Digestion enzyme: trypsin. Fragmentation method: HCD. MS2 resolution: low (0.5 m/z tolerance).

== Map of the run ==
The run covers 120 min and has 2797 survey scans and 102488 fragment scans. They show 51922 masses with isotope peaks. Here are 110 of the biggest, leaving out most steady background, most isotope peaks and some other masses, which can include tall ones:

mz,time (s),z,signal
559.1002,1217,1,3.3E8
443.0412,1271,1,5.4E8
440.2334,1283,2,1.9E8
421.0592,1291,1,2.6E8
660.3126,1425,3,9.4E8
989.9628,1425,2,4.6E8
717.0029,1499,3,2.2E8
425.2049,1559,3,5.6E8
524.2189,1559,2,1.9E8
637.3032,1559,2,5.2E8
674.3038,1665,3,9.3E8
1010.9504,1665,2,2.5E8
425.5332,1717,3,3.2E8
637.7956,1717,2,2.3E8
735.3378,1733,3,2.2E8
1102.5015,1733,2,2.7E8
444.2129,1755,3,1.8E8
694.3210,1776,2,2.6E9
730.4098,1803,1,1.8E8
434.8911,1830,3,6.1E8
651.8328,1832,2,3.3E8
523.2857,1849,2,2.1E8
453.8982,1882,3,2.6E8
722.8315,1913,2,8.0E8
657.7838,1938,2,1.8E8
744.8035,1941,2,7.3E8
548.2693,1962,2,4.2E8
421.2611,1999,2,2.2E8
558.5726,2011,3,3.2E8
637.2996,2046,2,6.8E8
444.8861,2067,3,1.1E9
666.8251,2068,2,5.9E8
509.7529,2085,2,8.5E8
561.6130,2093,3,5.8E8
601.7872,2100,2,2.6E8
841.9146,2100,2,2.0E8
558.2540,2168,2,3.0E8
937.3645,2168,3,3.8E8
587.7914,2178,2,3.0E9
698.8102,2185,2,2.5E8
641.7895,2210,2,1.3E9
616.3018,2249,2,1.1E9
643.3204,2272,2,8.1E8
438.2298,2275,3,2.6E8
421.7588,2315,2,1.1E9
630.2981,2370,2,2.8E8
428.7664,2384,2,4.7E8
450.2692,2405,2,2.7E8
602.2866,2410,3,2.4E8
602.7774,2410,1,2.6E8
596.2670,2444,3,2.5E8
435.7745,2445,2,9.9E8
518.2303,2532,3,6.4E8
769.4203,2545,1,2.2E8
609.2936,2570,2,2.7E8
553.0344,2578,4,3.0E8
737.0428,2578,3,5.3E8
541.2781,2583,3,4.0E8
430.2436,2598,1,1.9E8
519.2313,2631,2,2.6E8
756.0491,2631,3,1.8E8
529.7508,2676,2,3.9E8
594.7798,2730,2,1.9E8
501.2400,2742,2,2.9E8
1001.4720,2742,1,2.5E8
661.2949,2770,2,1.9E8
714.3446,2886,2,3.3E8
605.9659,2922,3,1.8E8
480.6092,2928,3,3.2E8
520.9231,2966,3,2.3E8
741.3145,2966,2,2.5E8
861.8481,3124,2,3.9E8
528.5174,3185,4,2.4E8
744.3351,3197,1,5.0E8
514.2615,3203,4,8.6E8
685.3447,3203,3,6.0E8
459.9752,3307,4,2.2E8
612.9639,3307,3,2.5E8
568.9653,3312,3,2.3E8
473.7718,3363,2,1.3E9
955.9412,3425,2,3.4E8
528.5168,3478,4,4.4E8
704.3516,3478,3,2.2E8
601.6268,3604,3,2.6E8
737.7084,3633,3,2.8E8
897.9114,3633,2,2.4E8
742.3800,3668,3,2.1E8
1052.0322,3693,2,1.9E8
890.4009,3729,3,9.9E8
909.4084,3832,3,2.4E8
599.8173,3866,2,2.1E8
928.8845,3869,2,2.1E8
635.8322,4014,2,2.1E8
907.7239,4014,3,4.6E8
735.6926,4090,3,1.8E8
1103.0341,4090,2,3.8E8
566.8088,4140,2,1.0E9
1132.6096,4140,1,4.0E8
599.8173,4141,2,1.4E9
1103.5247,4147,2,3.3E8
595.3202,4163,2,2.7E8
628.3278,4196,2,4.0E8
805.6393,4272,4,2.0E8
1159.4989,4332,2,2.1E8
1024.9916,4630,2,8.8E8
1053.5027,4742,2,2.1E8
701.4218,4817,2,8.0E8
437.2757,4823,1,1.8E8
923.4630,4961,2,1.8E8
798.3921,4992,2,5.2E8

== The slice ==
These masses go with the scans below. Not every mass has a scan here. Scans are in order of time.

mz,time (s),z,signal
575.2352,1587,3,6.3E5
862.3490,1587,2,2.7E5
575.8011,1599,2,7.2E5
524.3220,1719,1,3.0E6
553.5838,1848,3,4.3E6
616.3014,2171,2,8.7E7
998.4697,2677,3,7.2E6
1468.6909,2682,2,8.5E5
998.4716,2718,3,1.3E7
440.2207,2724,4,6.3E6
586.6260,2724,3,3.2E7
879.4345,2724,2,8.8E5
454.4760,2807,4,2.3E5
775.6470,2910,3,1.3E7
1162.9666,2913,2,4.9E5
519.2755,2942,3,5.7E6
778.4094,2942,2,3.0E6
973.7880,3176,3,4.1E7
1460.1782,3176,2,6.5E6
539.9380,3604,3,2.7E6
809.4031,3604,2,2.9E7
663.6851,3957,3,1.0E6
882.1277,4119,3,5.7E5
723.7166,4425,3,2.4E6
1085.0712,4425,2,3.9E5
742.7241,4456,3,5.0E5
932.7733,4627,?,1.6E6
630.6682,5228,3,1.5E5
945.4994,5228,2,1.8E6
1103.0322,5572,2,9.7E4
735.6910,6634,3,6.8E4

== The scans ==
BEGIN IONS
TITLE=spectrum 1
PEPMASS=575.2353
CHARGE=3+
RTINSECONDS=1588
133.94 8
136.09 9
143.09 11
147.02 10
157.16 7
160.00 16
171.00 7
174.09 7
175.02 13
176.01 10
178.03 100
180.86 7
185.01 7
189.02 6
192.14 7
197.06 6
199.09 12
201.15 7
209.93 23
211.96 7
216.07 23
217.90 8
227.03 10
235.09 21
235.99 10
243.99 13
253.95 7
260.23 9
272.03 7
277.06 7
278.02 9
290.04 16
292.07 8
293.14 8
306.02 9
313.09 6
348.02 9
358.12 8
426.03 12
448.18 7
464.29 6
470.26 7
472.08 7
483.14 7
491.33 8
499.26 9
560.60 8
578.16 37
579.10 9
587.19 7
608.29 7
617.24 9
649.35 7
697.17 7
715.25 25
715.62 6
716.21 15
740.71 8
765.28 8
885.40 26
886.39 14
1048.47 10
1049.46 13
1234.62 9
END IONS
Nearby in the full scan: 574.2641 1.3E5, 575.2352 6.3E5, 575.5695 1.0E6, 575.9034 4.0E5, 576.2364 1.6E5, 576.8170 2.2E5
Peptide candidates:
1) NESC[Carbamidomethyl]GGAYGLHGAC[Carbamidomethyl]DR (99%)
Peaks accounted for: 136.09 Y immonium, 175.02 y1, 216.07 a2, 227.03 b2-17, 243.99 b2, 272.03 y2-18, 290.04 y2, 313.09 b3-18, 358.12 y6^2+, 578.16 y5, 579.10 y5 M+1, 587.19 b6-18, 608.29 y12-18^2+, 617.24 y12^2+, 715.25 y6, 740.71 y14^2+, 885.40 y8, 886.39 y8 M+1, 1048.47 y9

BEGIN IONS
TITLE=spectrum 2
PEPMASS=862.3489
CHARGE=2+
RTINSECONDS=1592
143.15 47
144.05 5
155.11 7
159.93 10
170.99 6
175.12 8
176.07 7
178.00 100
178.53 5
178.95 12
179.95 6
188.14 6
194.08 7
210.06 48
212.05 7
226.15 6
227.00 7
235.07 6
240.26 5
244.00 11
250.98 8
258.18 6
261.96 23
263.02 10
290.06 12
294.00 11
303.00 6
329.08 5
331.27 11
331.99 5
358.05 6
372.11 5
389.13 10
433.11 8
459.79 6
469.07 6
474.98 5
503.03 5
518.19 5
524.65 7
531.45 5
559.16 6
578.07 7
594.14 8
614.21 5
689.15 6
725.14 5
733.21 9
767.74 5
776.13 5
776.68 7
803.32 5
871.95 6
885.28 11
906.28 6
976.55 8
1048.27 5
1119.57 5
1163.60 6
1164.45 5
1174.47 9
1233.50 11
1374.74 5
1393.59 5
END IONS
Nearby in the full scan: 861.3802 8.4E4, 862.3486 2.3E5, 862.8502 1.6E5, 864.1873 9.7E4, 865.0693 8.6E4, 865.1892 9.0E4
The same neutral mass as scan 1, in a different charge state and at about the same time. The peaks in common include that scan's b2, y1, y2, y5 and y8.
Peptide candidates:
1) NESC[Carbamidomethyl]GGAYGLHGAC[Carbamidomethyl]DR (99%)
Peaks accounted for: 175.12 y1, 226.15 b2-18, 227.00 b2-17, 244.00 b2, 290.06 y2, 303.00 a3, 433.11 y3-17, 524.65 y9^2+, 578.07 y5, 885.28 y8, 1119.57 y10, 1233.50 y12, 1393.59 y13

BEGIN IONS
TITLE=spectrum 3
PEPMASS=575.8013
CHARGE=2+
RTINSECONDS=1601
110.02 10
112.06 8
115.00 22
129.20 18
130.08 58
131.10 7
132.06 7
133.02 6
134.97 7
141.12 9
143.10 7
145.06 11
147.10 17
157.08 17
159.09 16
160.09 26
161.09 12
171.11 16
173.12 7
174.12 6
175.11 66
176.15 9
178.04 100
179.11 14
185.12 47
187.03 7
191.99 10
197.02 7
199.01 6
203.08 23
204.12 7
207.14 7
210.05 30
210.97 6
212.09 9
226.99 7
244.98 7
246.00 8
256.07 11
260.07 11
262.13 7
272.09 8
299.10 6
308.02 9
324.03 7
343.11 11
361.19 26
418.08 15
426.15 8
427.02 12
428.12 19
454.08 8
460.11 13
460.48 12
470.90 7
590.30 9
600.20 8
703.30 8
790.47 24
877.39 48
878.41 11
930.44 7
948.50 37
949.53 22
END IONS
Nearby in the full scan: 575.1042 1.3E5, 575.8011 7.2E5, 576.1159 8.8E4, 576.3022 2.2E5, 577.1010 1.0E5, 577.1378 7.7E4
Peptide candidates:
1) TTASSQDVTLK (99%)
Peaks accounted for: 130.08 y1-17, 147.10 y1, 175.11 a2, 185.12 b2-18, 203.08 b2, 246.00 a3, 256.07 b3-18, 260.07 y2, 343.11 b4-18, 361.19 b4 or y3, 703.30 y6, 790.47 y7, 877.39 y8, 878.41 y8 M+1, 930.44 y9-18, 948.50 y9, 949.53 y9 M+1

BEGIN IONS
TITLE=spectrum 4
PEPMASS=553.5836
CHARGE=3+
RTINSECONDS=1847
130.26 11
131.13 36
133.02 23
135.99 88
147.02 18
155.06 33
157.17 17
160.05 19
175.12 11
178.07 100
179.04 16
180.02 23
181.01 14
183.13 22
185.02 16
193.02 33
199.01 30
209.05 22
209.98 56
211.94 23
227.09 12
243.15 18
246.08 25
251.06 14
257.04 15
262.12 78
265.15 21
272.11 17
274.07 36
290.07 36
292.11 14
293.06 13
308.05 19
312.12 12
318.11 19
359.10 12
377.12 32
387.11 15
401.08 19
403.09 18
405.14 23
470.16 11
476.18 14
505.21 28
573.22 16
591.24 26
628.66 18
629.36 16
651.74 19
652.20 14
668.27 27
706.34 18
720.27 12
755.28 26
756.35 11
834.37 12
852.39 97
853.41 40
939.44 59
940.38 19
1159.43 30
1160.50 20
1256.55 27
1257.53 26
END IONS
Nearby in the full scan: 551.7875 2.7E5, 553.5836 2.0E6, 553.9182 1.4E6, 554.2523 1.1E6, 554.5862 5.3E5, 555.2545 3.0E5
Peptide candidates:
1) IC[Carbamidomethyl]EPGYSPSYKDDK (99%)
Peaks accounted for: 135.99 Y immonium, 147.02 y1, 246.08 a2, 262.12 y2, 274.07 b2, 359.10 y3-18, 377.12 y3, 403.09 b3, 470.16 y8^2+, 505.21 y4, 628.66 y11^2+, 668.27 y5, 720.27 b6, 755.28 y6, 756.35 y6 M+1, 834.37 y7-18, 852.39 y7, 853.41 y7 M+1, 939.44 y8, 940.38 y8 M+1, 1159.43 y10, 1160.50 y10 M+1, 1256.55 y11, 1257.53 y11 M+1

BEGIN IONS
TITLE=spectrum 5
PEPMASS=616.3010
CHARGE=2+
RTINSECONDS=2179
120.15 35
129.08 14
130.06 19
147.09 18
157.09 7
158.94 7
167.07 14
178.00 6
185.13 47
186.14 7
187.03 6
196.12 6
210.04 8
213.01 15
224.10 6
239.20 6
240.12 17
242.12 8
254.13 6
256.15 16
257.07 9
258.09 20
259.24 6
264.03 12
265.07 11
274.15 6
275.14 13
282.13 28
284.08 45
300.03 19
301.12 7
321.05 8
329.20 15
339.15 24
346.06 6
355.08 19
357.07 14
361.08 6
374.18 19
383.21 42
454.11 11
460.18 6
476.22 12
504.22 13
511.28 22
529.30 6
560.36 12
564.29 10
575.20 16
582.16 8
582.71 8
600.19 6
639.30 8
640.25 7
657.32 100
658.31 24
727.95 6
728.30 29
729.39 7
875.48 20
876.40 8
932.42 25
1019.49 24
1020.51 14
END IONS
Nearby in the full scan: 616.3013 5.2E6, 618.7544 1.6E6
Peptide candidates:
1) DPSGFAPE[Carbamidomethyl]VQK (75%)
Peaks accounted for: 120.15 F immonium, 129.08 y1-18, 130.06 y1-17, 147.09 y1, 185.13 a2, 213.01 b2, 258.09 y2-17, 275.14 y2, 282.13 b3-18, 300.03 b3, 329.20 y5^2+ or a4, 339.15 b4-18, 357.07 b4, 374.18 y3, 504.22 b5, 560.36 y4, 575.20 b6, 639.30 y5-18, 657.32 y5, 658.31 y5 M+1, 728.30 y6, 729.39 y6 M+1, 875.48 y7, 876.40 y7 M+1, 932.42 y8, 1019.49 y9, 1020.51 y9 M+1

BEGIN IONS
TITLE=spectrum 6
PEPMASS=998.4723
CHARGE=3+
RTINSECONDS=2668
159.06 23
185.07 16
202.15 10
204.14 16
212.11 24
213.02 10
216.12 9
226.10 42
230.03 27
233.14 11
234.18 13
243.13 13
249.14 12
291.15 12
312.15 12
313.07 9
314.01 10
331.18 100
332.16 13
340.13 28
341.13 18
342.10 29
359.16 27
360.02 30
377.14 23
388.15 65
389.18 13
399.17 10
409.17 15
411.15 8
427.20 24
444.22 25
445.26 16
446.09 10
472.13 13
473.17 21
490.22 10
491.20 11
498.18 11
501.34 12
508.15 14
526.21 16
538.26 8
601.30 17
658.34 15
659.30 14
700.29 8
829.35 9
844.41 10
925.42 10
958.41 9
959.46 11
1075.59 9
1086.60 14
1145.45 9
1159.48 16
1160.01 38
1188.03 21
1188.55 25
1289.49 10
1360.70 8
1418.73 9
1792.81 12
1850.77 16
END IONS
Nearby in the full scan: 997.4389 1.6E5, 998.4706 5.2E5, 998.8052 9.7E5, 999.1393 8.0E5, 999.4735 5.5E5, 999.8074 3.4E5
Peptide candidates:
1) QTFLEPQNSVSSEE[Carbamidomethyl]TDDNKQNTLPSK (25%)
2) QTFLEPQNSVSSE[Carbamidomethyl]ETDDNKQNTLPSK (20%)
3) QTFLE[Carbamidomethyl]PQNSVSSEETDDNKQNTLPSK (15%)
4) QTFLEPQNSVSSEETDDNK[Carbamidomethyl]QNTLPSK (10%)
Too few site-determining ions to place the modification firmly.
Peaks accounted for (top candidate): 202.15 a2, 212.11 b2-18, 216.12 y2-18, 230.03 b2, 234.18 y2, 331.18 y3, 359.16 b3-18, 360.02 b3-17, 377.14 b3, 427.20 y4-17, 444.22 y4, 472.13 b4-18, 473.17 b4-17, 490.22 b4, 601.30 b5-18, 844.41 b7, 925.42 y16^2+ or b16^2+, 958.41 b8, 1075.59 y19^2+, 1188.55 y21^2+, 1360.70 y12

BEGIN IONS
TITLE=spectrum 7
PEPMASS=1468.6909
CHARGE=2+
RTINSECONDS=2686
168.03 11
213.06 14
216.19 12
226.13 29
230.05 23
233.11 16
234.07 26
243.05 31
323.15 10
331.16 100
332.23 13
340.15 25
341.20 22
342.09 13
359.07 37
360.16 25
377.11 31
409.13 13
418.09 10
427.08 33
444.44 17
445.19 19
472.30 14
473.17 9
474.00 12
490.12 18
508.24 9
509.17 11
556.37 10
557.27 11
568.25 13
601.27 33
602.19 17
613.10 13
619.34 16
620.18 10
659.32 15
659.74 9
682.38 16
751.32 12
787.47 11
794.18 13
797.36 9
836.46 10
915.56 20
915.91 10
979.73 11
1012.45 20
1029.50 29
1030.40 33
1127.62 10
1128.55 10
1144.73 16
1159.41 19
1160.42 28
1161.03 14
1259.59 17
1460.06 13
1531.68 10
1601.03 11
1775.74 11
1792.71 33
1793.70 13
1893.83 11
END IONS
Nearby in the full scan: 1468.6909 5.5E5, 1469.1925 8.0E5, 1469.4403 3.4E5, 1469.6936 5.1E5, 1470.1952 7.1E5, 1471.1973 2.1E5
Peptide candidates:
1) QTFLEPQNSVSSEETDDNKQNTLPSK (99%)
Peaks accounted for: 213.06 b2-17, 230.05 b2, 234.07 y2, 331.16 y3, 359.07 b3-18, 377.11 b3, 472.30 b4-18, 490.12 b4, 601.27 b5-18, 619.34 b5, 659.32 y6, 787.47 y7, 915.56 y8, 1012.45 y9-17, 1029.50 y9, 1127.62 b10-17 or y10-17, 1159.41 y21^2+, 1259.59 y11, 1775.74 b16-17 or y16-17, 1792.71 y16, 1793.70 y16 M+1

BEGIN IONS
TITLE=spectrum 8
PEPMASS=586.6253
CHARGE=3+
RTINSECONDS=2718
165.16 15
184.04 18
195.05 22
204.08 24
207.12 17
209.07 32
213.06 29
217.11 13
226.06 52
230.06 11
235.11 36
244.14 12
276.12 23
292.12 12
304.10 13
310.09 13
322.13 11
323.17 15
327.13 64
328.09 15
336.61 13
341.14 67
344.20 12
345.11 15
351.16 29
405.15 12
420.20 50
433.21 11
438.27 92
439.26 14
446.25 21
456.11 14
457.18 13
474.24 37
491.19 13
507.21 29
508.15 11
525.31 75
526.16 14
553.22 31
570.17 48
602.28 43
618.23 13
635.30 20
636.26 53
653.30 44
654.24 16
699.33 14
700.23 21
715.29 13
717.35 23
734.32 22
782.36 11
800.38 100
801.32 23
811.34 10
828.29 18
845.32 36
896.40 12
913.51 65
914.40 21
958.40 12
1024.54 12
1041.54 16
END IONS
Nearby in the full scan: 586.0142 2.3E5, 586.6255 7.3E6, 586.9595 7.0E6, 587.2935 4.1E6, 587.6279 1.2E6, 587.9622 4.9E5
Peptide candidates:
1) DKPDNFQLFQSPHGK (99%)
Peaks accounted for: 204.08 y2, 226.06 b2-18, 244.14 b2, 323.17 b3-18 or y3-18, 327.13 y6^2+, 341.14 y3 or b3, 420.20 y4-18, 438.27 y4, 439.26 y4 M+1, 456.11 b4, 507.21 y5-18, 508.15 y5-18 M+1, 525.31 y5, 526.16 y5 M+1, 553.22 b9^2+, 570.17 b5, 635.30 y6-18, 636.26 y6-17, 653.30 y6, 654.24 y6 M+1, 717.35 b6, 782.36 y7-18, 800.38 y7, 801.32 y7 M+1, 845.32 b7, 896.40 y8-17, 913.51 y8, 914.40 y8 M+1, 958.40 b8, 1041.54 y9

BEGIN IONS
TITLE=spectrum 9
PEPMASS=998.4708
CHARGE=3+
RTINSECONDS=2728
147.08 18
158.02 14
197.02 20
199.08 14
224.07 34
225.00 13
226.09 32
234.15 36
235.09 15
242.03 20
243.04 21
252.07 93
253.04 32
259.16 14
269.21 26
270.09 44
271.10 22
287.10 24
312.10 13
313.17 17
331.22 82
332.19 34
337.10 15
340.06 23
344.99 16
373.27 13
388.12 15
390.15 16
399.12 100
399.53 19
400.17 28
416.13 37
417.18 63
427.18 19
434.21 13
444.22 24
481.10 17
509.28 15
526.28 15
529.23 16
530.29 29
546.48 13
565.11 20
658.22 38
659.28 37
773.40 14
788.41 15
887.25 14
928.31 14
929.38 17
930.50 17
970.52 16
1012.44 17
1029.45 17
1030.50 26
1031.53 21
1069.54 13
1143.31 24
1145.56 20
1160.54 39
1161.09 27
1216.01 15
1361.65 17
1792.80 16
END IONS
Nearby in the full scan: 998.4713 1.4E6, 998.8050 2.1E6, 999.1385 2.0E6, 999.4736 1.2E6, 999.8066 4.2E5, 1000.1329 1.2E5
Peptide candidates:
1) [Carbamidomethyl]-QTFLEPQNSVSSEETDDNKQNTLPSK (35%)
Peaks accounted for: 147.08 y1, 158.02 a1, 234.15 y2, 259.16 a2, 270.09 b2-17, 287.10 b2, 313.17 y3-18, 331.22 y3, 416.13 b3-18, 417.18 b3-17, 427.18 y4-17, 434.21 b3, 444.22 y4, 529.23 b4-18, 530.29 b4-17, 658.22 b5-18, 773.40 b6, 1012.44 y9-17, 1029.45 y9, 1792.80 y16

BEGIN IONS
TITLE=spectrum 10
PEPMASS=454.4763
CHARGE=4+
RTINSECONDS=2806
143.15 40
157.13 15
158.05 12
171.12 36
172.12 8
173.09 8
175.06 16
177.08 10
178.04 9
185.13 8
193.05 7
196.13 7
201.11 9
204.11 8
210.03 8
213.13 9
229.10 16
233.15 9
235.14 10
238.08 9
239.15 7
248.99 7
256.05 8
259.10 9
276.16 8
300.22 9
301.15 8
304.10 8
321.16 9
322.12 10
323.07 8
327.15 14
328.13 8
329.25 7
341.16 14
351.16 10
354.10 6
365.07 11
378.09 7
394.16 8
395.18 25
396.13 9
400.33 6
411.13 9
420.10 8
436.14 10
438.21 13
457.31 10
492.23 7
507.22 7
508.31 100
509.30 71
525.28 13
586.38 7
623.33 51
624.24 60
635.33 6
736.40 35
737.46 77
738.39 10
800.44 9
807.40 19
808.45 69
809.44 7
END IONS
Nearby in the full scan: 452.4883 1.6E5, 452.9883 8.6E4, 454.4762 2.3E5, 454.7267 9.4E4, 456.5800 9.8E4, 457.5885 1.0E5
Peptide candidates: no reliable match

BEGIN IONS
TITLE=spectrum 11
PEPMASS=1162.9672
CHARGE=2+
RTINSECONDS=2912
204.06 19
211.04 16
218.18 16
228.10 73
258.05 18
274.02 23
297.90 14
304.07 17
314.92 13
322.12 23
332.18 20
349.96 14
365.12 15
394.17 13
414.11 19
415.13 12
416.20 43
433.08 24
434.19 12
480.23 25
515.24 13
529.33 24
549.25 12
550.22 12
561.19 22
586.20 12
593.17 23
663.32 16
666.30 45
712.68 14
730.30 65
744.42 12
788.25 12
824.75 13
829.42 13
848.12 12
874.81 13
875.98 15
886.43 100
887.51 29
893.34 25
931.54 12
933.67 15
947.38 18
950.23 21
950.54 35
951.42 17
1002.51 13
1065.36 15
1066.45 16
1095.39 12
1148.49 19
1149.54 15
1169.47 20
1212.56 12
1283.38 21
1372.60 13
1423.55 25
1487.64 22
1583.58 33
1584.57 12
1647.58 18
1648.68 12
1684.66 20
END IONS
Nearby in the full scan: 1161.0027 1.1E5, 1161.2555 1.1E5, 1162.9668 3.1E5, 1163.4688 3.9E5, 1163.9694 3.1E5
Peptide candidates:
1) VQEGYTC[Carbamidomethyl]DC[Carbamidomethyl]FDGYHLDM[Oxidation]AK (99%)
Peaks accounted for: 211.04 b2-17, 218.18 y2, 228.10 b2, 365.12 y3, 414.11 b4, 480.23 y4, 549.25 a5, 593.17 y5, 730.30 y6, 744.42 y12^2+, 874.81 y14^2+, 893.34 y7, 950.54 y8, 951.42 y8 M+1, 1065.36 y9, 1095.39 b9-18, 1212.56 y10, 1372.60 y11, 1487.64 y12, 1647.58 y13, 1648.68 y13 M+1

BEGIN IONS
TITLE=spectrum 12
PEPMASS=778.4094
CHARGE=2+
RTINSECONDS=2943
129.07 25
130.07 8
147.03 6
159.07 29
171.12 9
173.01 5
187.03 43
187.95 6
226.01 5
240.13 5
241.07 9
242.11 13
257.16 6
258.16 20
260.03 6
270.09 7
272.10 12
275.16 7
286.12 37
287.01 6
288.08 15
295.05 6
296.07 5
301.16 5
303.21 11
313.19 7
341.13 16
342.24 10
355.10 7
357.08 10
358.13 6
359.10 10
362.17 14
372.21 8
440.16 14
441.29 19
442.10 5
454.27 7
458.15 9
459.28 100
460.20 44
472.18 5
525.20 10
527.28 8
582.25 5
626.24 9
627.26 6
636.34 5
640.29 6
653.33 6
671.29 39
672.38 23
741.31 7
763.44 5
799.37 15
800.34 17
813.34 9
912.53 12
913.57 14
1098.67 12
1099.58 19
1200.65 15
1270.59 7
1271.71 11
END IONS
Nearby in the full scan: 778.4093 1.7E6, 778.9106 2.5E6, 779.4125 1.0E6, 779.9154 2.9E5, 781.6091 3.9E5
Peptide candidates:
1) DAVATWLKPDPSQK (99%)
Peaks accounted for: 129.07 y1-18, 147.03 y1, 187.03 b2, 257.16 y2-18, 258.16 a3 or y2-17, 275.16 y2, 286.12 b3, 357.08 b4, 362.17 y3, 440.16 b5-18, 441.29 y4-18, 442.10 y4-18 M+1, 458.15 b5, 459.28 y4, 626.24 b6-18, 653.33 y6-18, 671.29 y6, 799.37 y7, 912.53 y8, 1098.67 y9, 1270.59 y11

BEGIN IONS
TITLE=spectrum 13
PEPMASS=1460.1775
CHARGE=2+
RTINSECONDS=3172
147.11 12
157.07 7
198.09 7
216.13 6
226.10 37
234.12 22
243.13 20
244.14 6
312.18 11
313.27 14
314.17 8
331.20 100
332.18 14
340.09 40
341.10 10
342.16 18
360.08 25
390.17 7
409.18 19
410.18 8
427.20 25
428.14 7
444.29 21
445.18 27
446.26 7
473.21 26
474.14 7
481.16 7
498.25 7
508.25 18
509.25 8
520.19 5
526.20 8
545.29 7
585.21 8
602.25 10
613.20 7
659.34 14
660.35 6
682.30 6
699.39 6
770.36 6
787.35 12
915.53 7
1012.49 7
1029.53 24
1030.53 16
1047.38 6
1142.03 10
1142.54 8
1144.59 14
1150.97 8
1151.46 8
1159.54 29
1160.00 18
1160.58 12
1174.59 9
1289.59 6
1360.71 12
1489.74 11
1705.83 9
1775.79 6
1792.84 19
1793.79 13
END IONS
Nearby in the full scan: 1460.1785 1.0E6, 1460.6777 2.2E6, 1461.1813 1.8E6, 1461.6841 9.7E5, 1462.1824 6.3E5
Against scan 7, the neutral mass is about 17.03 Da lighter. The peaks in common include scan 7's y2, y3, y6, y7, y8, y9, y16 and y21^2+. Moved by the same mass: scan 7's b3 to 360.08, b4 to 473.21, b5 to 602.25.
Peptide candidates:
1) [Gln->pyro-Glu]-QTFLEPQNSVSSEETDDNKQNTLPSK (99%)
Peaks accounted for: 147.11 y1, 216.13 y2-18, 234.12 y2, 313.27 y3-18, 331.20 y3, 342.16 b3-18, 360.08 b3, 427.20 y4-17, 428.14 y4-17 M+1, 444.29 y4, 445.18 a4, 473.21 b4, 474.14 b4 M+1, 545.29 y5, 585.21 b5-17, 602.25 b5, 659.34 y6, 660.35 y6 M+1, 682.30 b6-17, 699.39 b6, 770.36 y7-17, 787.35 y7, 915.53 y8, 1012.49 y9-17, 1029.53 y9, 1030.53 y9 M+1, 1144.59 y10, 1159.54 y21^2+, 1360.71 y12, 1489.74 y13, 1705.83 y15, 1792.84 y16, 1793.79 y16 M+1

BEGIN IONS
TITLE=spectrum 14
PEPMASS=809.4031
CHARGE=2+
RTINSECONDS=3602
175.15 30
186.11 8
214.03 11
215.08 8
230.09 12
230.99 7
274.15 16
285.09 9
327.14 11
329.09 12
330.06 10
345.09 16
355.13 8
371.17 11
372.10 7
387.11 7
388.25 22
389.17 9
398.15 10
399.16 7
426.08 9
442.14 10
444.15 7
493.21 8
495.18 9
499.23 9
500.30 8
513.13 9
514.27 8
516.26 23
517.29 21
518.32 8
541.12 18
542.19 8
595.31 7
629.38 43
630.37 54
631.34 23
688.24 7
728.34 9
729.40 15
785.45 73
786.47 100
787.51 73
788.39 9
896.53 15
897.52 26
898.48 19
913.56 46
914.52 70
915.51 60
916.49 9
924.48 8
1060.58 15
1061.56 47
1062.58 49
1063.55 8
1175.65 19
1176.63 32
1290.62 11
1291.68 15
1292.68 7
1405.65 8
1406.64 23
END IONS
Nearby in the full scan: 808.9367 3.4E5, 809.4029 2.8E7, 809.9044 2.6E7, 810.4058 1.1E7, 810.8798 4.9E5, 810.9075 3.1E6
Peptide candidates:
1) DVNDNFQGVLQNVR (99%)
Peaks accounted for: 175.15 y1, 215.08 b2, 274.15 y2, 329.09 b3, 371.17 y3-17, 388.25 y3, 426.08 b4-18, 444.15 b4, 499.23 y4-17, 516.26 y4, 541.12 b5-17, 542.19 b5-17 M+1, 629.38 y5, 688.24 b6-17, 728.34 y6, 785.45 y7, 896.53 y8-17, 913.56 y8, 1060.58 y9

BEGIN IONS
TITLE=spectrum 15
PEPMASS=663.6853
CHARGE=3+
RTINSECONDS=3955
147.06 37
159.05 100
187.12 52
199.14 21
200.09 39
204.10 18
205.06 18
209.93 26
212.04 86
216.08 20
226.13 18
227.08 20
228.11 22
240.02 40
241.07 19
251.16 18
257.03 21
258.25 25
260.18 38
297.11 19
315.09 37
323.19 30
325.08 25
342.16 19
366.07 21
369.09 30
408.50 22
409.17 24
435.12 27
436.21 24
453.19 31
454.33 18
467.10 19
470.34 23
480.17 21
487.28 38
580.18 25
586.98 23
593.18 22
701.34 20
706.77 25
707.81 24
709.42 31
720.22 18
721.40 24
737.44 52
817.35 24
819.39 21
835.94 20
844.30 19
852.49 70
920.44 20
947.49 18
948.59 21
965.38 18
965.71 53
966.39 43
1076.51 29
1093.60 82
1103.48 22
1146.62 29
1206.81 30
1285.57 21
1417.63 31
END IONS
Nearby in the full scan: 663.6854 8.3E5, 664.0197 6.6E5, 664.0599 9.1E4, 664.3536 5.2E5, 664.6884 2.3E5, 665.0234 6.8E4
Peptide candidates:
1) DAQQEPNIQLDHLNLLK (99%)
Peaks accounted for: 147.06 y1, 159.05 a2, 187.12 b2 or y3^2+, 260.18 y2, 297.11 b3-18, 315.09 b3, 470.34 y4-17, 487.28 y4, 709.42 y12^2+, 737.44 y6, 852.49 y7, 947.49 y8-18, 965.71 y8, 1093.60 y9, 1206.81 y10

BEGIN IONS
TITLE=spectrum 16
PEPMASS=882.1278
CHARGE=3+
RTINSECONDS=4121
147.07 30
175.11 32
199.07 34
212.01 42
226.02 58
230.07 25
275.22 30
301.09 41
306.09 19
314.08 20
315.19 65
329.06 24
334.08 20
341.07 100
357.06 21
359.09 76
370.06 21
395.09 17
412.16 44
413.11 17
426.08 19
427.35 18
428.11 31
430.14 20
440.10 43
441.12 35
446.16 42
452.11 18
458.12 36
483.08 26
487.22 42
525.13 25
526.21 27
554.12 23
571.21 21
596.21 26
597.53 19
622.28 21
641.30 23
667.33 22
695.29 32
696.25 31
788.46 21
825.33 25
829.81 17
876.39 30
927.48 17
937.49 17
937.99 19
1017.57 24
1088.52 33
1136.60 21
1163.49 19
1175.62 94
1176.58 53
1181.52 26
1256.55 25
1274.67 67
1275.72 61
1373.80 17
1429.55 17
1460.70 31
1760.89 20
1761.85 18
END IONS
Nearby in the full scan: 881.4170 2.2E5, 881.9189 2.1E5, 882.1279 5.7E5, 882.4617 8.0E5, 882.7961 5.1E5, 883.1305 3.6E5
Peptide candidates:
1) ENDVIISIN[Deamidated]GQSVVSANDVSDVIKK (90%)
2) ENDVIISINGQ[Deamidated]SVVSANDVSDVIKK (5%)
Too few site-determining ions to place the modification firmly.
Peaks accounted for (top candidate): 147.07 y1, 226.02 b2-18, 275.22 y2, 341.07 b3-18, 359.09 b3, 430.14 a4, 440.10 b4-18, 458.12 b4, 487.22 y4, 554.12 b5-17, 571.21 b5, 667.33 b6-17, 788.46 y7, 876.39 precursor-18^3+, 937.99 y18^2+, 1017.57 y9, 1088.52 y10, 1175.62 y11, 1176.58 y11 M+1, 1274.67 y12, 1275.72 y12 M+1, 1373.80 y13, 1460.70 y14, 1760.89 y17, 1761.85 y17 M+1

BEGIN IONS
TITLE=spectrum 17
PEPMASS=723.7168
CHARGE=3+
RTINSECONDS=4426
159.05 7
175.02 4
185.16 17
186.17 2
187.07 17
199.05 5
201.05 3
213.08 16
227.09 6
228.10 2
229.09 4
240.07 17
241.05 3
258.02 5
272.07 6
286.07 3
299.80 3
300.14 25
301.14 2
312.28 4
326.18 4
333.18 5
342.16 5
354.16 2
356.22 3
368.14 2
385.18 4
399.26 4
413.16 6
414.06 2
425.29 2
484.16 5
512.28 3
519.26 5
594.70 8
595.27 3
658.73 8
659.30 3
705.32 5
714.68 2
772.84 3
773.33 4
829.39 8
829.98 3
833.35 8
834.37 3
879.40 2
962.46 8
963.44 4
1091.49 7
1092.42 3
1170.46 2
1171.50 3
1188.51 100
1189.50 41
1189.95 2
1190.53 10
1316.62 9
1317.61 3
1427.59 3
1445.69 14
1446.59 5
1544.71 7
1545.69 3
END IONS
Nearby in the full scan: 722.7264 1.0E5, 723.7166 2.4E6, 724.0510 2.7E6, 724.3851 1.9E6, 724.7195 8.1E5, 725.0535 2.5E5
Peptide candidates:
1) GEILVIVEKPEEQWWSAR (99%)
Peaks accounted for: 175.02 y1, 187.07 b2, 229.09 y2-17, 272.07 a3, 300.14 b3, 333.18 y3, 385.18 a4, 413.16 b4, 414.06 b4 M+1, 512.28 b5, 519.26 y4, 594.70 y9^2+, 658.73 y10^2+, 705.32 y5, 772.84 y12^2+, 829.39 y13^2+, 833.35 y6, 834.37 y6 M+1, 1091.49 y8, 1092.42 y8 M+1, 1171.50 y9-17, 1188.51 y9, 1189.50 y9 M+1, 1316.62 y10, 1317.61 y10 M+1, 1445.69 y11, 1446.59 y11 M+1, 1544.71 y12, 1545.69 y12 M+1

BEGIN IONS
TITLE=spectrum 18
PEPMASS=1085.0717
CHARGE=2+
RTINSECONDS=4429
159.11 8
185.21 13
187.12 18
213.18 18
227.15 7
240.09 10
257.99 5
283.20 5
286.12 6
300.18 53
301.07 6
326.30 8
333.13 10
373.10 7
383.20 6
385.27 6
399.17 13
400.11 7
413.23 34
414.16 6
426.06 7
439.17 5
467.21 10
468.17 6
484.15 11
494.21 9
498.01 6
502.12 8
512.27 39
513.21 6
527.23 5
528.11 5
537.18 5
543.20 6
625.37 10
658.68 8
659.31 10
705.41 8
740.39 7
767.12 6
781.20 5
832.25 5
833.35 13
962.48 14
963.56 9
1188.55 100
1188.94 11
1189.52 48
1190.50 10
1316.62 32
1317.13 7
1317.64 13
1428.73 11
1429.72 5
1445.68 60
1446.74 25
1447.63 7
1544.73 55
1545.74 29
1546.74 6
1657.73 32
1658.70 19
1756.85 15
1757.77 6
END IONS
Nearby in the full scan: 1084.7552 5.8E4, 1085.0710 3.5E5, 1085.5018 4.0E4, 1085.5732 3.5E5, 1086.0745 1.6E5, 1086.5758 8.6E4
Same neutral mass as scan 17, at another charge and at about the same time. The peaks in common include scan 17's b5, y3, y5, y6, y9, y10, y11 and y12.
Peptide candidates:
1) GEILVIVEKPEEQWWSAR (99%)
Peaks accounted for: 187.12 b2, 283.20 b3-17, 300.18 b3, 333.13 y3, 385.27 a4, 413.23 b4, 414.16 b4 M+1, 494.21 b5-18, 512.27 b5, 513.21 b5 M+1, 625.37 b6, 659.31 y10^2+, 705.41 y5, 833.35 y6, 962.48 y7, 1188.55 y9, 1316.62 y10, 1428.73 y11-17, 1429.72 y11-17 M+1, 1445.68 y11, 1544.73 y12, 1545.74 y12 M+1, 1657.73 y13, 1658.70 y13 M+1, 1756.85 y14, 1757.77 y14 M+1

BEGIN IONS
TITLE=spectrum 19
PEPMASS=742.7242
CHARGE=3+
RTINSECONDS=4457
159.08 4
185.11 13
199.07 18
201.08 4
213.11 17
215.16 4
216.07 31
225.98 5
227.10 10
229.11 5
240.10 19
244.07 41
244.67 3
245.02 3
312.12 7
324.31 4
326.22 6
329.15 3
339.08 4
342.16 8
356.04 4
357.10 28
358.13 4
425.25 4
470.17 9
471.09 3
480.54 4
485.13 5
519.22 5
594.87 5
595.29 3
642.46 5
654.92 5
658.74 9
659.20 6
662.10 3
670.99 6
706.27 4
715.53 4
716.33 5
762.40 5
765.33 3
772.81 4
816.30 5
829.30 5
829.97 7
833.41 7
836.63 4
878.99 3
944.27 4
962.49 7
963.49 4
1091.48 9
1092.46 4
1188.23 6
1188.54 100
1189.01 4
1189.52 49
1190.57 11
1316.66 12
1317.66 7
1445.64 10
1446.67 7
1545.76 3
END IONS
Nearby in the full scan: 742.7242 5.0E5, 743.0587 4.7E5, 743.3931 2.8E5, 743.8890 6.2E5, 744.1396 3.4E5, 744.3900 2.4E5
Relative to scan 18, this peptide measures about 57.02 Da heavier. Shared peaks include that scan's y6, y7, y9, y10 and y11. Moved by the same mass: scan 18's b2 to 244.07, b3 to 357.10, b4 to 470.17.
Peptide candidates:
1) [Carbamidomethyl]-GEILVIVEKPEEQWWSAR (65%)
2) GE[Carbamidomethyl]ILVIVEKPEEQWWSAR (10%)
Too few site-determining ions to place the modification firmly.
Peaks accounted for (top candidate): 159.08 W immonium, 216.07 a2, 225.98 b2-18, 227.10 b2-17, 229.11 y2-17, 244.07 b2, 329.15 a3, 339.08 b3-18, 357.10 b3, 358.13 b3 M+1, 470.17 b4, 471.09 b4 M+1, 519.22 y4, 594.87 y9^2+, 658.74 y10^2+, 772.81 y12^2+, 833.41 y6, 878.99 y14^2+, 962.49 y7, 963.49 y7 M+1, 1091.48 y8, 1092.46 y8 M+1, 1188.54 y9, 1316.66 y10, 1317.66 y10 M+1, 1445.64 y11, 1446.67 y11 M+1

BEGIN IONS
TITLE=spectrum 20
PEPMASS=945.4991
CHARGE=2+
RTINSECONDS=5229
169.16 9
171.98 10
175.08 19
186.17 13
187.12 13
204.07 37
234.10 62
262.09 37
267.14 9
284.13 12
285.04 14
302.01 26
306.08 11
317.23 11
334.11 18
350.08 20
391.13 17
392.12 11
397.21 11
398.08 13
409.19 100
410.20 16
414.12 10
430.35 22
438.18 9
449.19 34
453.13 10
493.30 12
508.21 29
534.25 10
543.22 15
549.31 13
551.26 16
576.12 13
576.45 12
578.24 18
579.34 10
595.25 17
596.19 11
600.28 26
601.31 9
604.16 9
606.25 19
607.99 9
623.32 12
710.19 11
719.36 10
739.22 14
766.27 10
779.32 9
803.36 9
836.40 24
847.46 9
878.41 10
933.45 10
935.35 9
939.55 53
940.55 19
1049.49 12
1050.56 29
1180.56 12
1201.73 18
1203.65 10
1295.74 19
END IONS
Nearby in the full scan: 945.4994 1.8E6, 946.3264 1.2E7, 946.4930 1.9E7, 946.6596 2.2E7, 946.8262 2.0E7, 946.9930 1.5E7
Peptide candidates:
1) NFFWDIQGPANGILIGK (99%)
Peaks accounted for: 186.17 y2-18, 204.07 y2, 234.10 a2, 262.09 b2, 317.23 y3, 391.13 b3-18, 409.19 b3, 410.20 b3 M+1, 430.35 y4, 534.25 y11^2+, 578.24 b4-17, 595.25 b4, 600.28 y6, 601.31 y6 M+1, 710.19 b5, 933.45 b7-18, 939.55 y10, 940.55 y10 M+1, 1050.56 y11-17, 1180.56 y12, 1295.74 y13

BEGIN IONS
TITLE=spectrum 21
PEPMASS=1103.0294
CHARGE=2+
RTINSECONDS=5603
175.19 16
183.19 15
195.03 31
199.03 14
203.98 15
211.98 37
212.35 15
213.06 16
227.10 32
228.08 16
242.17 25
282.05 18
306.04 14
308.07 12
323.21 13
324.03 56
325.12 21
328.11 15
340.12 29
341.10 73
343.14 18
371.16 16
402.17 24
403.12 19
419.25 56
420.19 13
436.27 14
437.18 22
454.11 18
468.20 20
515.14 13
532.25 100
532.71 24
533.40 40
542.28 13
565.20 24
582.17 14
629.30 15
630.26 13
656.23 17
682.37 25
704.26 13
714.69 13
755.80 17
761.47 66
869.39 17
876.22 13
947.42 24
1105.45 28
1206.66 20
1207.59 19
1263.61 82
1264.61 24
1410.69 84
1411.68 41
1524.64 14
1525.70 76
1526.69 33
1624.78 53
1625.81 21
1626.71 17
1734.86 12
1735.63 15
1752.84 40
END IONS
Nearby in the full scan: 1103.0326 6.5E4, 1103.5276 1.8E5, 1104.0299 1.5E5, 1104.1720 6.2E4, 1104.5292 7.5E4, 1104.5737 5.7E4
Peptide candidates:
1) NPELQVDFGTGTGQGGDIPFR (85%)
Peaks accounted for: 175.19 y1, 195.03 b2-17, 211.98 b2, 323.21 b3-18, 324.03 b3-17, 341.10 b3, 402.17 y3-17, 419.25 y3, 420.19 y3 M+1, 436.27 b4-18, 437.18 b4-17, 454.11 b4, 515.14 y4-17 or y10-18^2+, 532.25 y4, 565.20 b5-17, 582.17 b5, 629.30 y5-18, 704.26 y6, 761.47 y7, 1524.64 y15, 1734.86 y17-17

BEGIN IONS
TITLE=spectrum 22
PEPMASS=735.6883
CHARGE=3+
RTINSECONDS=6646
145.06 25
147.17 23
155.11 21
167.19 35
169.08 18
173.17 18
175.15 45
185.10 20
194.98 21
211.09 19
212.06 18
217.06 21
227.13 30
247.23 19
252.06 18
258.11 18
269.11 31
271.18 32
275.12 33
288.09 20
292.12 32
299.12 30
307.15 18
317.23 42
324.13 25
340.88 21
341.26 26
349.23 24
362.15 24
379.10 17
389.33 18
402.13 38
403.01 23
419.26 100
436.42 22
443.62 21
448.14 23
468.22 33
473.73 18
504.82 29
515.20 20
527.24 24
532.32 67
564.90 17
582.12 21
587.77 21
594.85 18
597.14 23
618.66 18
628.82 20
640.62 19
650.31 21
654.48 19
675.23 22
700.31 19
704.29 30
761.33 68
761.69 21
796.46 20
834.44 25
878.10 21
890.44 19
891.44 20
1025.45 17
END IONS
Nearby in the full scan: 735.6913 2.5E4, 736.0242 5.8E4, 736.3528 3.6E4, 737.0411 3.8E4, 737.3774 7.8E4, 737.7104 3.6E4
Same neutral mass as scan 21, at another charge, but 17 min later. The peaks in common include that scan's y1, y3, y4, y6 and y7.
Peptide candidates:
1) NPELQVDFGTGTGQGGDIPFR (85%)
Peaks accounted for: 175.15 y1, 324.13 b3-17 or y5^2+, 341.26 b3 or b6^2+, 419.26 y3, 473.73 y9^2+, 532.32 y4, 704.29 y6, 761.33 y7, 796.46 b7

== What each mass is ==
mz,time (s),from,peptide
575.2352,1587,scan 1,NESC[Carbamidomethyl]GGAYGLHGAC[Carbamidomethyl]DR
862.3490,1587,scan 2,NESC[Carbamidomethyl]GGAYGLHGAC[Carbamidomethyl]DR
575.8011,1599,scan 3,TTASSQDVTLK
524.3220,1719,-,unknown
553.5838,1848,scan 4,IC[Carbamidomethyl]EPGYSPSYKDDK
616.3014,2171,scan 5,DPSGFAPE[Carbamidomethyl]VQK (uncertain)
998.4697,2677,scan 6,QTFLEPQNSVSSEE[Carbamidomethyl]TDDNKQNTLPSK (only a guess)
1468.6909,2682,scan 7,QTFLEPQNSVSSEETDDNKQNTLPSK
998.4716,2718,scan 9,[Carbamidomethyl]-QTFLEPQNSVSSEETDDNKQNTLPSK (only a guess)
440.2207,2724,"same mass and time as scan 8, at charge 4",DKPDNFQLFQSPHGK
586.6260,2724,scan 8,DKPDNFQLFQSPHGK
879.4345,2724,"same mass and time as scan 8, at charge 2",DKPDNFQLFQSPHGK
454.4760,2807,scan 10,unknown
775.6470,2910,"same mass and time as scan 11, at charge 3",VQEGYTC[Carbamidomethyl]DC[Carbamidomethyl]FDGYHLDM[Oxidation]AK
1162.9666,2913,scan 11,VQEGYTC[Carbamidomethyl]DC[Carbamidomethyl]FDGYHLDM[Oxidation]AK
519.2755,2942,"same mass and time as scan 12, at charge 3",DAVATWLKPDPSQK
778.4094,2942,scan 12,DAVATWLKPDPSQK
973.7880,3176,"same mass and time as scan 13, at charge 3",[Gln->pyro-Glu]-QTFLEPQNSVSSEETDDNKQNTLPSK
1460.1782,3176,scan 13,[Gln->pyro-Glu]-QTFLEPQNSVSSEETDDNKQNTLPSK
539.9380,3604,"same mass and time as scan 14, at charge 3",DVNDNFQGVLQNVR
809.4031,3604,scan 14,DVNDNFQGVLQNVR
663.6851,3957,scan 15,DAQQEPNIQLDHLNLLK
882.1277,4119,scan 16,ENDVIISIN[Deamidated]GQSVVSANDVSDVIKK (site uncertain)
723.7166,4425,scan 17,GEILVIVEKPEEQWWSAR
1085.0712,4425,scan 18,GEILVIVEKPEEQWWSAR
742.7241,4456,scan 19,[Carbamidomethyl]-GEILVIVEKPEEQWWSAR (uncertain)
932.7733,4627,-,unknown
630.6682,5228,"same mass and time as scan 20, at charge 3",NFFWDIQGPANGILIGK
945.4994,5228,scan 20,NFFWDIQGPANGILIGK
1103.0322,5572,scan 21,NPELQVDFGTGTGQGGDIPFR
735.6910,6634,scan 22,NPELQVDFGTGTGQGGDIPFR